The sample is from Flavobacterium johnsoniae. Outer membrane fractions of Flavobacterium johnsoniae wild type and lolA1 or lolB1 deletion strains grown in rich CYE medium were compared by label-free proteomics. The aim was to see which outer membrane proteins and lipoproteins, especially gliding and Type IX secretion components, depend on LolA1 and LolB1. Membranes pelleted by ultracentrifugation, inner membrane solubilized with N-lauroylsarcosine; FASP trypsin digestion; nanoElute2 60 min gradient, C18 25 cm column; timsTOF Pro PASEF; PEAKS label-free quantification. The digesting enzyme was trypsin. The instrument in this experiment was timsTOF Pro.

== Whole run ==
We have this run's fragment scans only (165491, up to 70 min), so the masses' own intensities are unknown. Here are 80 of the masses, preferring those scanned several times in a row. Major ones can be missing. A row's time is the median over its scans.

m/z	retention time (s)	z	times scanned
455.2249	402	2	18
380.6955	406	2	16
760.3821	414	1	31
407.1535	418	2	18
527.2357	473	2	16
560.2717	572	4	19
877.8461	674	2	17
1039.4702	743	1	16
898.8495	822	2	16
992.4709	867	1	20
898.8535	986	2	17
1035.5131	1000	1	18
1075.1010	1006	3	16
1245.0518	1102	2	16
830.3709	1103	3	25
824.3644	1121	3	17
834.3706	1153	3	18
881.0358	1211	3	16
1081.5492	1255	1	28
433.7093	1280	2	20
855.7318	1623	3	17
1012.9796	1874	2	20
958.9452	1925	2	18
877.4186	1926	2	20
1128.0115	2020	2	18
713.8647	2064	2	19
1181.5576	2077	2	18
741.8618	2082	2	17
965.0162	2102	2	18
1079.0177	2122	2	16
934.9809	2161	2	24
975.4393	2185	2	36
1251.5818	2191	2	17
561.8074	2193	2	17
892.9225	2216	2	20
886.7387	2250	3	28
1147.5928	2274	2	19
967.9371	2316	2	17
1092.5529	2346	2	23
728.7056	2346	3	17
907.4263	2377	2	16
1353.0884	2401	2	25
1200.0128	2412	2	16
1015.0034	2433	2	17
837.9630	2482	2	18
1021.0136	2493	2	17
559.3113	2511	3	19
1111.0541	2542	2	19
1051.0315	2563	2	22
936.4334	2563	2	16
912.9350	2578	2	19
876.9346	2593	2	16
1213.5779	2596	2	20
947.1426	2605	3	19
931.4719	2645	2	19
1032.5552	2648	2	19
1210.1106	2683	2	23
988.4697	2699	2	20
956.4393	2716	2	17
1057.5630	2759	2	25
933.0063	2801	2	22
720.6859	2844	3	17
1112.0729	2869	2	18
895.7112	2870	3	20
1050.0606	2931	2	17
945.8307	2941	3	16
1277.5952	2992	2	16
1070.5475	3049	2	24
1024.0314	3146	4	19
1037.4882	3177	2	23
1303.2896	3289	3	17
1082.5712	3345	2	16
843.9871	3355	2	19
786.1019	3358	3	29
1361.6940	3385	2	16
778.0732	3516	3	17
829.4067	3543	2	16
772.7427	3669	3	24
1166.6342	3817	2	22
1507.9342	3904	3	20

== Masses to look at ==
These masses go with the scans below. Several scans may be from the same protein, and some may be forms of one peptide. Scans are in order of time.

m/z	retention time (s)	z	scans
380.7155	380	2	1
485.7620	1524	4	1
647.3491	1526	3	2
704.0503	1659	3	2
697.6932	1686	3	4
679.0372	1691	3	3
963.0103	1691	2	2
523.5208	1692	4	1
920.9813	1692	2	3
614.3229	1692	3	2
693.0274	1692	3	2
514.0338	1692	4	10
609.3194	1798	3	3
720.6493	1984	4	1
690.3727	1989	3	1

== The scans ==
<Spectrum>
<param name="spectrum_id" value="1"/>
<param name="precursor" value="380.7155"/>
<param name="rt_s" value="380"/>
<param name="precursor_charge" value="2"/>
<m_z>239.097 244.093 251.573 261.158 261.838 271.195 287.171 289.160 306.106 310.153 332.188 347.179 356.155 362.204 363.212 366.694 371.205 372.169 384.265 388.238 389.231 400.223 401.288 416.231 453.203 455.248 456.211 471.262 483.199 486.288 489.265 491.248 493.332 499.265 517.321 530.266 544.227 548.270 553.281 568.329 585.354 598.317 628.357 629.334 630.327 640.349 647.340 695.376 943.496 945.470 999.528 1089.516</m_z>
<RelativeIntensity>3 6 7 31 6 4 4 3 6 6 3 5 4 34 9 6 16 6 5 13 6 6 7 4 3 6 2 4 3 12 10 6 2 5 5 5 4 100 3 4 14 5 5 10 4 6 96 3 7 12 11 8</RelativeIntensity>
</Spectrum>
Marked peaks: 261.16 y3, 362.20 y4, 491.25 y5, 530.27 y6-H2O, 548.27 y6, 629.33 y7-H2O, 647.34 y7
Assignment: IVGETGGK
Match confidence: 99%
Protein: L-glutamate gamma-semialdehyde dehydrogenase (SAMN05444388_101152, A0A1M5FX64)

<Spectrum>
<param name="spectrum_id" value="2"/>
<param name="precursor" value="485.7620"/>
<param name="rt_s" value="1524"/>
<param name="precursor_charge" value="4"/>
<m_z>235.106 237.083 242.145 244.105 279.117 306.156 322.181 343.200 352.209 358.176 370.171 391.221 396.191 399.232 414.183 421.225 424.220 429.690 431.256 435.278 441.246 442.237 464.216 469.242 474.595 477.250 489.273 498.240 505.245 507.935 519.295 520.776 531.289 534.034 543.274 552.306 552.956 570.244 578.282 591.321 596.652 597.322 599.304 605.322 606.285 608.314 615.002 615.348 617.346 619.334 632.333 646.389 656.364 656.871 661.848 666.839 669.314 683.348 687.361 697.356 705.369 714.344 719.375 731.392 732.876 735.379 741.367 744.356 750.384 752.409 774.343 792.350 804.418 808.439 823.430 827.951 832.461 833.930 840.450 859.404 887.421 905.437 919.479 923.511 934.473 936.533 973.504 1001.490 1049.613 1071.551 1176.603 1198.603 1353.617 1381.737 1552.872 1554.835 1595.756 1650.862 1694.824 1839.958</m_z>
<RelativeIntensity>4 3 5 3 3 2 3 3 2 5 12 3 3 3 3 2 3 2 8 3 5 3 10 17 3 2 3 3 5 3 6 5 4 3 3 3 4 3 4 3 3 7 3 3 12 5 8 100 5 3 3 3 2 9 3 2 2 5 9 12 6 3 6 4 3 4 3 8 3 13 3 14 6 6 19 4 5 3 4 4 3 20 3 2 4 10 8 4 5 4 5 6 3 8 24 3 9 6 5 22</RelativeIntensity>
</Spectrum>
Marked peaks: 306.16 b7-H2O 2+, 343.20 y3-NH3, 358.18 int. GGKD, 370.17 int. PSAN, 431.26 y4, 469.24 int. PSANV, 489.27 int. DFII, 552.31 y16 3+, 615.35 y6, 656.36 y12 2+, 735.38 y7-NH3, 744.36 b8, 752.41 y7, 823.43 y8, 827.95 y16 2+, 936.53 y9, 1049.61 y10, 1694.82 b17
Assignment: VGETGGKDFIIAHPSANVK
Match confidence: 99%
Protein: L-glutamate gamma-semialdehyde dehydrogenase (SAMN05444388_101152, A0A1M5FX64)

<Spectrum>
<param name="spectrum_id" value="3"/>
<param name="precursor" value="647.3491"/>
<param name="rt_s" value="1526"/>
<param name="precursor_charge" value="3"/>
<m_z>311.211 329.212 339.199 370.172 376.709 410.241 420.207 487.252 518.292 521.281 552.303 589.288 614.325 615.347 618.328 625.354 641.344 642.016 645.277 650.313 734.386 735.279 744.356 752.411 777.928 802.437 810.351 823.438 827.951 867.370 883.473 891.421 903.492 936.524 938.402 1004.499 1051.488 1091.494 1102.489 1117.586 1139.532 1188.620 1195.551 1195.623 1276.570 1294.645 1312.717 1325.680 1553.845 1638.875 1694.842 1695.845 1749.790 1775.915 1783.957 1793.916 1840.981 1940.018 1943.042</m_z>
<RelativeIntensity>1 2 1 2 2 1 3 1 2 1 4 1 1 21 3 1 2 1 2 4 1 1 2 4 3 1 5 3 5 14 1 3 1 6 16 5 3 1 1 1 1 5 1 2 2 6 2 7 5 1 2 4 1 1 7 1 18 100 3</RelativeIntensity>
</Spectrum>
The same neutral mass as scan 2, in a different charge state and at about the same time. The peaks in common include scan 2's b8, b17, y6, y7, y8, y9, y16 2+ and y16 3+.
Marked peaks: 370.17 int. PSAN, 376.71 y7 2+, 518.29 y5, 552.30 y16 3+, 614.33 y18 3+, 615.35 y6, 641.34 p-H2O 3+, 734.39 y7-H2O, 744.36 b8, 752.41 y7, 823.44 y8, 827.95 y16 2+, 883.47 y17-H2O 2+, 891.42 b9, 936.52 y9, 1004.50 b10, 1117.59 b11, 1188.62 b12, 1325.68 b13, 1553.85 y15, 1694.84 b17, 1775.92 b18-H2O, 1783.96 y17, 1793.92 b18, 1840.98 y18, 1940.02 p
Assignment: VGETGGKDFIIAHPSANVK
Match confidence: 99%
Protein: L-glutamate gamma-semialdehyde dehydrogenase (SAMN05444388_101152, A0A1M5FX64)

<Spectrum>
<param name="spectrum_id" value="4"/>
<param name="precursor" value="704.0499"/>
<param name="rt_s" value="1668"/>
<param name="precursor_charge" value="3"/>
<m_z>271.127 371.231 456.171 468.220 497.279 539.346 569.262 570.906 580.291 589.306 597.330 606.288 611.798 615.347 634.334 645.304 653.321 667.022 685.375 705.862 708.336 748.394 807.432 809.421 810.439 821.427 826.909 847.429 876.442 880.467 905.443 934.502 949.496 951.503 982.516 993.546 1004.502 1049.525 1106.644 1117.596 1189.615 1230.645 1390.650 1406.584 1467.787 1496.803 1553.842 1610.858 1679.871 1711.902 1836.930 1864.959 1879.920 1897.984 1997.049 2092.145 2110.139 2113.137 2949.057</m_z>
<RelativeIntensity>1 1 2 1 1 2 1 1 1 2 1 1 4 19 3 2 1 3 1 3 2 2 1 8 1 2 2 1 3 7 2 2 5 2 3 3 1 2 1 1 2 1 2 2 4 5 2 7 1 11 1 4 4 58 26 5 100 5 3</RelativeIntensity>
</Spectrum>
Relative to scan 3, this peptide measures about 170.10 Da heavier. The peaks in common include scan 3's y6. Moved by the same mass: that scan's b17 to 1864.96 (b18 here), y8 to 993.55 (y9 here), y9 to 1106.64 (y10 here).
Marked peaks: 497.28 y9 2+, 597.33 y6-H2O, 615.35 y6, 748.39 b14 2+, 809.42 y7, 880.47 y8, 949.50 y18 2+, 982.52 b19 2+, 993.55 y9, 1004.50 b10, 1106.64 y10, 1117.60 b11, 1496.80 y13, 1553.84 y14, 1610.86 y15, 1679.87 b16, 1711.90 y16, 1864.96 b18, 1897.98 y18, 1997.05 y19, 2110.14 p
Assignment: IVGETGGKDFIIAH(cam)PSANVK
Match confidence: 90%
Protein: L-glutamate gamma-semialdehyde dehydrogenase (SAMN05444388_101152, A0A1M5FX64)

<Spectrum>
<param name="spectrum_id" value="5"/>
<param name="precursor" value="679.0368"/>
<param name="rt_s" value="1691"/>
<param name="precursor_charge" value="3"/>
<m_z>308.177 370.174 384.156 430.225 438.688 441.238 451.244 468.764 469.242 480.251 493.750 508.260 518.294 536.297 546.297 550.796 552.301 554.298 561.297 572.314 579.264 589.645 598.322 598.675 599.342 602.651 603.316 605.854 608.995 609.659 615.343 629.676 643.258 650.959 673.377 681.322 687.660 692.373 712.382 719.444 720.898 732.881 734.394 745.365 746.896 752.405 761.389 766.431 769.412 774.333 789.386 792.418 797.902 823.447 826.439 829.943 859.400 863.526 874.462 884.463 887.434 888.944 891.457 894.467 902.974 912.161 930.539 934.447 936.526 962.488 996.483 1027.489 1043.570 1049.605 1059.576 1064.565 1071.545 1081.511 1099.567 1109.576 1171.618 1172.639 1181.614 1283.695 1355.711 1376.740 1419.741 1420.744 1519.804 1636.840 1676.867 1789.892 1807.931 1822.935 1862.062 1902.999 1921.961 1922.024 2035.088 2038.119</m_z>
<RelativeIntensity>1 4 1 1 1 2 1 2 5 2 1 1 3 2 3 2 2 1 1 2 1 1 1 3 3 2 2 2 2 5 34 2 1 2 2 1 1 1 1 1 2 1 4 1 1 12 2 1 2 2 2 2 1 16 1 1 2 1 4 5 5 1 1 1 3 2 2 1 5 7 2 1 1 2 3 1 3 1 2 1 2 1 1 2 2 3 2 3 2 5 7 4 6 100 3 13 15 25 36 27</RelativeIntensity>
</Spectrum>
Marked peaks: 308.18 y6 2+, 370.17 int. PSAN, 468.76 y9 2+, 469.24 int. PSANV, 493.75 b10 2+, 518.29 y5, 598.32 y6-NH3, 615.34 y6, 734.39 y7-H2O, 752.41 y7, 823.45 y8, 829.94 b17-NH3 2+, 874.46 y17-H2O 2+, 902.97 y18-H2O 2+, 936.53 y9, 1049.61 y10, 1099.57 b11, 1283.70 b13, 1420.74 b14, 1789.89 b18, 1822.94 y18, 1922.02 y19, 2035.09 p
Assignment: IVGET(-h2o)GGKDFIIAHPSANVK
Match confidence: 15%
Other possibilities: IVGETGGKD(-h2o)FIIAHPSANVK, 10%; IVGE(-h2o)TGGKDFIIAHPSANVK, 10%; something else, 65%
Protein: L-glutamate gamma-semialdehyde dehydrogenase (SAMN05444388_101152, A0A1M5FX64), if the peptide is right

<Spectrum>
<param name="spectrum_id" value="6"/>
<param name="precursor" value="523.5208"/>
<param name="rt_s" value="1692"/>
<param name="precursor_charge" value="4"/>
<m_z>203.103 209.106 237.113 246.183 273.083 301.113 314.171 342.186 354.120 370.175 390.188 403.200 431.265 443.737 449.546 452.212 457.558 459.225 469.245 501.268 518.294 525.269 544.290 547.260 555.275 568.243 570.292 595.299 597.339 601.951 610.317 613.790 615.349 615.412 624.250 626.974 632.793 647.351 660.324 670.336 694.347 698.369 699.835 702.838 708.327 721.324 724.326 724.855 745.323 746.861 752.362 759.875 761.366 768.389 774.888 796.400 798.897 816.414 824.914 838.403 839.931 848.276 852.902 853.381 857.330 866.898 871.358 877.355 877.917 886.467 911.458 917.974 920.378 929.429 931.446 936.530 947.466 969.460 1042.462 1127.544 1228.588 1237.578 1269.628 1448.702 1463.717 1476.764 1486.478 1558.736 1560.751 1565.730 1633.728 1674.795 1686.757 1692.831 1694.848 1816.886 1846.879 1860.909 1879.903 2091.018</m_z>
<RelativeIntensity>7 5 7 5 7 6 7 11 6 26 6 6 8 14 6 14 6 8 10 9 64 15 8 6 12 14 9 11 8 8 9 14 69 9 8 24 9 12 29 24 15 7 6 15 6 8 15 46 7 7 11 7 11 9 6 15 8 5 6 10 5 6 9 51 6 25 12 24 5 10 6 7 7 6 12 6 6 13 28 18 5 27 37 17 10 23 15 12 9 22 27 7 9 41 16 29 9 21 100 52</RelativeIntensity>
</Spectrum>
Compared with scan 3, this peptide measures about 151.03 Da heavier. The peaks in common include scan 3's y5, y6 and y9. Moved by the same mass: that scan's b9 to 1042.46 (b10 here).
Marked peaks: 246.18 y2, 370.18 int. PSAN, 431.27 y4, 469.25 int. PSANV, 501.27 y5-NH3, 518.29 y5, 525.27 b15 3+, 597.34 y6-H2O, 615.35 y6, 626.97 y18 3+, 670.34 b13 2+, 796.40 y15 2+, 838.40 y16-NH3 2+, 911.46 y17 2+, 931.45 y18-NH3 2+, 936.53 y9, 1042.46 b10, 1692.83 y16, 1860.91 y18-H2O
Assignment: IVGETGGKDFIIAHPSANVK + a potassium ion in place of a proton (+37.956 Da) (site open)
Match confidence: 90%
Protein: L-glutamate gamma-semialdehyde dehydrogenase (SAMN05444388_101152, A0A1M5FX64)

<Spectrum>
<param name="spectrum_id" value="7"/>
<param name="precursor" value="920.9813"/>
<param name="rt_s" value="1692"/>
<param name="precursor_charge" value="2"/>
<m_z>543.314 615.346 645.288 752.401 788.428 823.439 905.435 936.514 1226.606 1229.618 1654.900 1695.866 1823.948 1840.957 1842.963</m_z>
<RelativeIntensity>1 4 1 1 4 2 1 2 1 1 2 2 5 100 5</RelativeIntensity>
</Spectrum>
Compared with scan 2, this peptide measures about 99.07 Da lighter. Recurring here: that scan's y6, y7, y8 and y9. Shifted by that mass: that scan's b8 to 645.29 (b7 here).
Marked peaks: 615.35 y6, 645.29 b7, 752.40 y7, 823.44 y8, 905.44 b9, 936.51 y9, 1226.61 b12, 1654.90 y16, 1840.96 p
Assignment: GETGGKDFIIAHPSANVK
Match confidence: 90%
Protein: L-glutamate gamma-semialdehyde dehydrogenase (SAMN05444388_101152, A0A1M5FX64)

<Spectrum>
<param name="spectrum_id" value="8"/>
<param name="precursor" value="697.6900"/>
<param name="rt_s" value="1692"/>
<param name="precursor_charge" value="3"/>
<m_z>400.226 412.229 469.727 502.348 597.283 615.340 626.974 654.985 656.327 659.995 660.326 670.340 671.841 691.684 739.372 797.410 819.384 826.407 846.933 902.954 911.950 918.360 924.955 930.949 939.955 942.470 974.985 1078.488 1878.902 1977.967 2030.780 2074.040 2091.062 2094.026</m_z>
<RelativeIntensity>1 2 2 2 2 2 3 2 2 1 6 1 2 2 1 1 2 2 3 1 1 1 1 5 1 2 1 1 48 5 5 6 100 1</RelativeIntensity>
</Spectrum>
Marked peaks: 412.23 y8 2+, 615.34 y6, 626.97 y18 3+, 660.00 y19 3+, 670.34 b13 2+, 691.68 p-H2O 3+, 739.37 y13 2+, 846.93 y16 2+, 930.95 y18-H2O 2+, 939.96 y18 2+, 1878.90 y18, 1977.97 y19, 2091.06 p
Assignment: IVGETGGKDFIIAHPSANVK, carrying a calcium ion in place of two protons (+37.947 Da) at an undetermined site
Match confidence: 40%
Other possibilities: something else, 60%
Protein: L-glutamate gamma-semialdehyde dehydrogenase (SAMN05444388_101152, A0A1M5FX64), if the peptide is right

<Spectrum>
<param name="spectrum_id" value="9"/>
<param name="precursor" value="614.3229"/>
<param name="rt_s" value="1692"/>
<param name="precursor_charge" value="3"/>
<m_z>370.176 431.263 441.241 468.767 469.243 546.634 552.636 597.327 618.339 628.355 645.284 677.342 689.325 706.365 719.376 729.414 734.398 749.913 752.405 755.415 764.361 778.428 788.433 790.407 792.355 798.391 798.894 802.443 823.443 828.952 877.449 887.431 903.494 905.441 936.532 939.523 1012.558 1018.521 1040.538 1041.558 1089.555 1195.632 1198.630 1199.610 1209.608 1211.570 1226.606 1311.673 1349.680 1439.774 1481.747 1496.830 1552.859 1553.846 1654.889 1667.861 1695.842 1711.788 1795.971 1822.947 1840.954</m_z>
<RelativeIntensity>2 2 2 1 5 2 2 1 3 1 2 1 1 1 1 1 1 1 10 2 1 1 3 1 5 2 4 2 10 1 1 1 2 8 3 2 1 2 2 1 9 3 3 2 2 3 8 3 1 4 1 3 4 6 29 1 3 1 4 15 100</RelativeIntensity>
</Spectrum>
Same neutral mass as scan 7, in a different charge state and at about the same time. The peaks in common include that scan's b7, b9, b12, y7, y8, y9 and y16.
Marked peaks: 431.26 y4, 468.77 y9 2+, 469.24 int. PSANV, 597.33 y6-H2O, 645.28 b7, 734.40 y7-H2O, 752.41 y7, 764.36 a8, 792.36 b8, 798.39 b16 2+, 823.44 y8, 887.43 b9-H2O, 905.44 b9, 936.53 y9, 1018.52 b10, 1089.56 b11, 1198.63 a12, 1209.61 b12-NH3, 1226.61 b12, 1481.75 b15, 1496.83 y14, 1553.85 y15, 1654.89 y16, 1840.95 p
Assignment: GETGGKDFIIAHPSANVK
Match confidence: 99%
Protein: L-glutamate gamma-semialdehyde dehydrogenase (SAMN05444388_101152, A0A1M5FX64)

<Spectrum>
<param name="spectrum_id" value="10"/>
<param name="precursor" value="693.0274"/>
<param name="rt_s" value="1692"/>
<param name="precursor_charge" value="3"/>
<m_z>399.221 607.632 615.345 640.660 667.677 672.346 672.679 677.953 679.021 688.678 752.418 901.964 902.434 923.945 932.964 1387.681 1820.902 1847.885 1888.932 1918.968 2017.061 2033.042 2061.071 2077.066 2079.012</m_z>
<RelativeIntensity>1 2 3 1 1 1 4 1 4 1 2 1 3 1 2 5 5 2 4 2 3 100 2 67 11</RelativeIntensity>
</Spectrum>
Marked peaks: 399.22 b4, 615.35 y6, 752.42 y7, 923.95 y18-H2O 2+, 932.96 y18 2+, 1847.89 y18-NH3, 2077.07 p
Assignment: IVGETGGKDFIIAHPSANVK plus an aluminium ion in place of three protons (+23.958 Da), site not determined
Match confidence: 40%
Other possibilities: something else, 60%
Protein: L-glutamate gamma-semialdehyde dehydrogenase (SAMN05444388_101152, A0A1M5FX64), if the peptide is right

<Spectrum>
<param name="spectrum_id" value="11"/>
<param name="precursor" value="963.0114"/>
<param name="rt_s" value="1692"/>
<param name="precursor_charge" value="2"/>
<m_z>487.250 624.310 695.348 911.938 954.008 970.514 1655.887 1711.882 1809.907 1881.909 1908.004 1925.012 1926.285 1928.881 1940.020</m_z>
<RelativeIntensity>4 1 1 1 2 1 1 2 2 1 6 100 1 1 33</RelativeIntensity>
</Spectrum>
Marked peaks: 487.25 y5, 624.31 y6, 695.35 y7, 954.01 p-H2O 2+, 1925.01 p
Assignment: IVGETGGKDFIIAHPSANV
Match confidence: 60%
Other possibilities: something else, 40%
Protein: L-glutamate gamma-semialdehyde dehydrogenase (SAMN05444388_101152, A0A1M5FX64), if the peptide is right

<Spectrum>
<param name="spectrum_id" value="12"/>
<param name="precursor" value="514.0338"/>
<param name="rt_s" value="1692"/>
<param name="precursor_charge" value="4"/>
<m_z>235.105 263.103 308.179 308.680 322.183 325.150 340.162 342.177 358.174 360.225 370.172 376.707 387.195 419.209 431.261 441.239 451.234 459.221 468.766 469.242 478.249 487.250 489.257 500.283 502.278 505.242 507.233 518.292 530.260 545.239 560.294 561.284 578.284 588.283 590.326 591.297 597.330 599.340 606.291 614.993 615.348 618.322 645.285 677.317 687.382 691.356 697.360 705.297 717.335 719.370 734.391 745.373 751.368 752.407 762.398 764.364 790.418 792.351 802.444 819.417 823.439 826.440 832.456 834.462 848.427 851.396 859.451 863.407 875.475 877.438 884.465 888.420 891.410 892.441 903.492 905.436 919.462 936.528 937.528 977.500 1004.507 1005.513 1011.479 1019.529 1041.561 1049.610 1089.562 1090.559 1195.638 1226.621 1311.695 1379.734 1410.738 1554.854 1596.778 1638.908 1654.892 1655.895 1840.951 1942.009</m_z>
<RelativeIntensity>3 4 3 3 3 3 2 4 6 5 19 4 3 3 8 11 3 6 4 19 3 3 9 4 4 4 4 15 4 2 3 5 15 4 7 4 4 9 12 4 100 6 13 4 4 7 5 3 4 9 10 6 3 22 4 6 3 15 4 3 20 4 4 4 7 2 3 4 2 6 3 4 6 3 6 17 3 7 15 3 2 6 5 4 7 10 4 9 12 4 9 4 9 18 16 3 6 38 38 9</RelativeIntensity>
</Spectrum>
Compared with scan 4, the neutral mass is about 57.02 Da lighter. Shared peaks include that scan's b10 and y6. Shifted by that mass, divided by the ion's charge: that scan's y7 to 752.41, y8 to 823.44, y9 to 936.53, y9 2+ to 468.77, y10 to 1049.61.
Marked peaks: 308.18 y6 2+, 358.17 int. GGKD, 360.23 y3, 370.17 int. PSAN, 376.71 y7 2+, 431.26 y4, 468.77 y9 2+, 469.24 int. PSANV, 500.28 y5-H2O, 518.29 y5, 590.33 y11-NH3 2+, 597.33 y6-H2O, 615.35 y6, 734.39 y7-H2O, 752.41 y7, 823.44 y8, 936.53 y9, 1004.51 b10, 1049.61 y10, 1311.70 y12, 1654.89 y16, 1840.95 y18
Assignment: IVGETGGKDFIIAHPSANVK
Match confidence: 99%
Protein: L-glutamate gamma-semialdehyde dehydrogenase (SAMN05444388_101152, A0A1M5FX64)

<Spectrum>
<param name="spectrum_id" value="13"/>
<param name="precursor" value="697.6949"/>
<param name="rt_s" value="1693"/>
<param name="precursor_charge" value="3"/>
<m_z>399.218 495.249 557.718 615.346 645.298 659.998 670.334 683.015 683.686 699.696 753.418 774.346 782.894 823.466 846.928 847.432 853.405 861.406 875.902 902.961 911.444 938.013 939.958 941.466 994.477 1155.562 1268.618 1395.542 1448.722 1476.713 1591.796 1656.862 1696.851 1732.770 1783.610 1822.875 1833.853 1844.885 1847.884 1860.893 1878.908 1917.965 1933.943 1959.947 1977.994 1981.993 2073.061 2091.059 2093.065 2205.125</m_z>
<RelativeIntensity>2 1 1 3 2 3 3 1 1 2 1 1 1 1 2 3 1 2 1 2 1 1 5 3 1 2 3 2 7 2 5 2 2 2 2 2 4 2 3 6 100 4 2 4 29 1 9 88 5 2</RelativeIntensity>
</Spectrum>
Marked peaks: 399.22 b4, 615.35 y6, 660.00 y19 3+, 670.33 b13 2+, 846.93 y16 2+, 847.43 y16 2+ M+1, 911.44 y17 2+, 939.96 y18 2+, 1155.56 b11, 1268.62 b12, 1448.72 a14, 1476.71 b14, 1591.80 y15, 1860.89 y18-H2O, 1878.91 y18, 1959.95 y19-H2O, 1977.99 y19, 2091.06 p
Assignment: IVGETGGKDFIIAHPSANVK and a potassium ion in place of a proton (+37.956 Da), position not fixed by the fragments
Match confidence: 40%
Other possibilities: something else, 60%
Protein: L-glutamate gamma-semialdehyde dehydrogenase (SAMN05444388_101152, A0A1M5FX64), if the peptide is right

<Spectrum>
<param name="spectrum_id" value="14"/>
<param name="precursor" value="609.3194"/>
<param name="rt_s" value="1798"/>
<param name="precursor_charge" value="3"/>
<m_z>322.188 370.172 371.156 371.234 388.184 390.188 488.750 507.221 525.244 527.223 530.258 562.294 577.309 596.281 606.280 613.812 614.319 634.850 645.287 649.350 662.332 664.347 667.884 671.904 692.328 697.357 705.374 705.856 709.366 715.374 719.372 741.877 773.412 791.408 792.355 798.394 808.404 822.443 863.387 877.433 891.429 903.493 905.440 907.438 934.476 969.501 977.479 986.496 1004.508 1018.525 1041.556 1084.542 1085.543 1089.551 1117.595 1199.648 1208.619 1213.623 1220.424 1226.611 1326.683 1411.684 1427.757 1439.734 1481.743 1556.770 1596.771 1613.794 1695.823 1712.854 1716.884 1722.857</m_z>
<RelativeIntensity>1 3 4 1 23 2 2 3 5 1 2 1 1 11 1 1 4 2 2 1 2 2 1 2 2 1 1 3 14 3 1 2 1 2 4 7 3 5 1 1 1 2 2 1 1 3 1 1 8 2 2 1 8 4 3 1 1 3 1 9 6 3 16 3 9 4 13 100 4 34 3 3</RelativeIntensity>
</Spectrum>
Compared with scan 12, this peptide measures about 227.17 Da lighter. Shared peaks include scan 12's b10. Shifted by that mass: scan 12's y6 to 388.18 (y4 here), y7 to 525.24 (y5 here), y8 to 596.28 (y6 here), y9 to 709.37 (y7 here), y10 to 822.44 (y8 here).
Marked peaks: 322.19 int. IAH, 370.17 y4-H2O, 371.16 y4-NH3, 388.18 y4, 525.24 y5, 596.28 y6, 614.32 b7, 692.33 y7-NH3, 705.37 y14-H2O 2+, 705.86 y14-NH3 2+, 709.37 y7, 798.39 y16-H2O 2+, 822.44 y8, 986.50 b10-H2O, 1004.51 b10, 1084.54 y10, 1117.60 b11, 1326.68 y13, 1556.77 y15, 1596.77 y16-NH3, 1613.79 y16, 1695.82 y17-NH3, 1712.85 y17
Assignment: IVGETGGKDFIIAHPSAN
Match confidence: 99%
Protein: L-glutamate gamma-semialdehyde dehydrogenase (SAMN05444388_101152, A0A1M5FX64)

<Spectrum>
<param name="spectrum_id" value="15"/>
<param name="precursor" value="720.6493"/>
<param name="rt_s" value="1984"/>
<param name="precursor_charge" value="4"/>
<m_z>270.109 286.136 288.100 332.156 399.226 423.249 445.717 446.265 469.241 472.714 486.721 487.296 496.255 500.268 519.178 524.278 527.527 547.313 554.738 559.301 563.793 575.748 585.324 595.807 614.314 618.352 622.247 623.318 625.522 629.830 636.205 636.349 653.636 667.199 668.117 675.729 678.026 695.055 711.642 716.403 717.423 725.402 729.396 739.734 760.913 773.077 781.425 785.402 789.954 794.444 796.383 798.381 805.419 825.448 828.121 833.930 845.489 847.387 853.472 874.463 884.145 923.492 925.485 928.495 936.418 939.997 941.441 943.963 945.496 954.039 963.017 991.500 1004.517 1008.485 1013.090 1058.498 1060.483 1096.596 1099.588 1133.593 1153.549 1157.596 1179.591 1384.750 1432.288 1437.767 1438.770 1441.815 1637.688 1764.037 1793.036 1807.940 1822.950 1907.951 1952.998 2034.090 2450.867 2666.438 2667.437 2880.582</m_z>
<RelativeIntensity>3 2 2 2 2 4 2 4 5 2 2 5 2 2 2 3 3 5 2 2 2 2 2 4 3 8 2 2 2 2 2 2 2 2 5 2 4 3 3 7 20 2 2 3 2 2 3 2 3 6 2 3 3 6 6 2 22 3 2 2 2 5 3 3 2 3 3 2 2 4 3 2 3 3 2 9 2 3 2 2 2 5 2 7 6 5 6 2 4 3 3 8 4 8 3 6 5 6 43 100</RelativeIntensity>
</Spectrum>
Compared with scan 12, this peptide measures about 826.46 Da heavier. Shared peaks include that scan's b10. Shifted by that mass, divided by the ion's charge: that scan's y6 to 1441.82 (y14 here), y7 2+ to 789.95 (y15 2+ here), y18 to 2667.44 (y26 here).
Marked peaks: 399.23 b4, 423.25 y8 2+, 446.27 y4, 469.24 int. PSANV, 487.30 y9 2+, 500.27 b5, 547.31 y5, 559.30 b11 2+, 585.32 y11-NH3 2+, 614.31 b7, 618.35 y6, 636.35 b19 3+, 716.40 p-NH3 4+, 717.42 y7, 781.43 y15-NH3 2+, 789.95 y15 2+, 825.45 y16 2+, 845.49 y8, 945.50 b19-NH3 2+, 1004.52 b10, 1099.59 b11-H2O, 1438.77 b14, 1441.82 y14, 1807.94 b18, 2667.44 y26
Assignment: IVGETGGKDFIIAHPSANVKQVATGITR
Match confidence: 99%
Protein: L-glutamate gamma-semialdehyde dehydrogenase (SAMN05444388_101152, A0A1M5FX64)

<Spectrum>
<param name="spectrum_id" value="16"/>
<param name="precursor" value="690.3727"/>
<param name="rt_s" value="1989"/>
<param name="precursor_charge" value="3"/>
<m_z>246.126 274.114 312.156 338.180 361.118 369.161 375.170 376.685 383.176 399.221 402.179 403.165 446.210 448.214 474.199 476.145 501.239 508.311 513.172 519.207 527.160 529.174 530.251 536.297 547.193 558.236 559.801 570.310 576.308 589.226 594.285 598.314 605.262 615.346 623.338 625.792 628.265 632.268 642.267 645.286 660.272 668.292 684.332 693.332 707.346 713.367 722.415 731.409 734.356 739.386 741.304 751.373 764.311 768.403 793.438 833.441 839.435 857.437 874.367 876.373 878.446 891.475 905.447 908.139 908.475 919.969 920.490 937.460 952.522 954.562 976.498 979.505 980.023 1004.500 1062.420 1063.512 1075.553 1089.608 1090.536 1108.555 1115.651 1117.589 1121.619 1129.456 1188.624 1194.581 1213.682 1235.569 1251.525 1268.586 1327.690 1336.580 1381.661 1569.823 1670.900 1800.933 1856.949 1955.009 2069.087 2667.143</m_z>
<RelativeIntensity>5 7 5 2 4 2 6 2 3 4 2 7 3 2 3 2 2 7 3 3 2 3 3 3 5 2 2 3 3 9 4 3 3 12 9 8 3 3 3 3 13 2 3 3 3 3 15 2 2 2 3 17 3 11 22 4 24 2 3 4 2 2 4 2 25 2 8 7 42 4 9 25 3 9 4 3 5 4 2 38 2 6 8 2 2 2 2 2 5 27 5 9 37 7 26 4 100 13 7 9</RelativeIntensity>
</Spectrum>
Against scan 12, the neutral mass is about 15.99 Da heavier. The peaks in common include scan 12's b10 and y6. Moved by the same mass: scan 12's y7 to 768.40, y8 to 839.44, y9 to 952.52, y12 to 1327.69, y16 to 1670.90.
Marked peaks: 338.18 int. IAH(ox), 399.22 b4, 598.31 y6-NH3, 615.35 y6, 751.37 y7-NH3, 768.40 y7, 839.44 y8, 857.44 b9, 891.48 y17-H2O 2+, 919.97 y18-H2O 2+, 952.52 y9, 1004.50 b10, 1117.59 b11, 1327.69 y12, 1569.82 y15, 1670.90 y16, 1856.95 y18
Assignment: IVGETGGKDFIIAH(ox)PSANVK
Match confidence: 90%
Protein: L-glutamate gamma-semialdehyde dehydrogenase (SAMN05444388_101152, A0A1M5FX64)

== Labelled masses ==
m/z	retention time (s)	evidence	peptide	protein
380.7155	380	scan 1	IVGETGGK	L-glutamate gamma-semialdehyde dehydrogenase (A0A1M5FX64)
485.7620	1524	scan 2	VGETGGKDFIIAHPSANVK	L-glutamate gamma-semialdehyde dehydrogenase (A0A1M5FX64)
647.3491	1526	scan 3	VGETGGKDFIIAHPSANVK	L-glutamate gamma-semialdehyde dehydrogenase (A0A1M5FX64)
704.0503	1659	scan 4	IVGETGGKDFIIAH(cam)PSANVK	L-glutamate gamma-semialdehyde dehydrogenase (A0A1M5FX64)
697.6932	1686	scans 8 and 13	IVGETGGKDFIIAHPSANVK plus a potassium ion in place of a proton (+37.956 Da), site not determined (only a guess)	L-glutamate gamma-semialdehyde dehydrogenase (A0A1M5FX64), if the peptide is right
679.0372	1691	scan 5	IVGET(-h2o)GGKDFIIAHPSANVK (only a guess)	L-glutamate gamma-semialdehyde dehydrogenase (A0A1M5FX64), if the peptide is right
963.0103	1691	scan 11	IVGETGGKDFIIAHPSANV (uncertain)	L-glutamate gamma-semialdehyde dehydrogenase (A0A1M5FX64), if the peptide is right
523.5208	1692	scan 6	IVGETGGKDFIIAHPSANVK, carrying a potassium ion in place of a proton (+37.956 Da) at an undetermined site	L-glutamate gamma-semialdehyde dehydrogenase (A0A1M5FX64)
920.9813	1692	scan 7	GETGGKDFIIAHPSANVK	L-glutamate gamma-semialdehyde dehydrogenase (A0A1M5FX64)
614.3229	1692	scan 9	GETGGKDFIIAHPSANVK	L-glutamate gamma-semialdehyde dehydrogenase (A0A1M5FX64)
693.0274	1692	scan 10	IVGETGGKDFIIAHPSANVK, carrying an aluminium ion in place of three protons (+23.958 Da) at an undetermined site (only a guess)	L-glutamate gamma-semialdehyde dehydrogenase (A0A1M5FX64), if the peptide is right
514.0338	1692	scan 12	IVGETGGKDFIIAHPSANVK	L-glutamate gamma-semialdehyde dehydrogenase (A0A1M5FX64)
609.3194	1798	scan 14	IVGETGGKDFIIAHPSAN	L-glutamate gamma-semialdehyde dehydrogenase (A0A1M5FX64)
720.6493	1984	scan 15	IVGETGGKDFIIAHPSANVKQVATGITR	L-glutamate gamma-semialdehyde dehydrogenase (A0A1M5FX64)
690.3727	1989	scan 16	IVGETGGKDFIIAH(ox)PSANVK	L-glutamate gamma-semialdehyde dehydrogenase (A0A1M5FX64)

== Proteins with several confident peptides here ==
- Scans 1, 2, 3, 4, 6, 7, 9, 12, 14, 15 and 16: 6 peptides of L-glutamate gamma-semialdehyde dehydrogenase (SAMN05444388_101152, A0A1M5FX64). These scans cover residues 290-317 of its 541 residues. Scans 5, 8, 10, 11 and 13 may belong here too.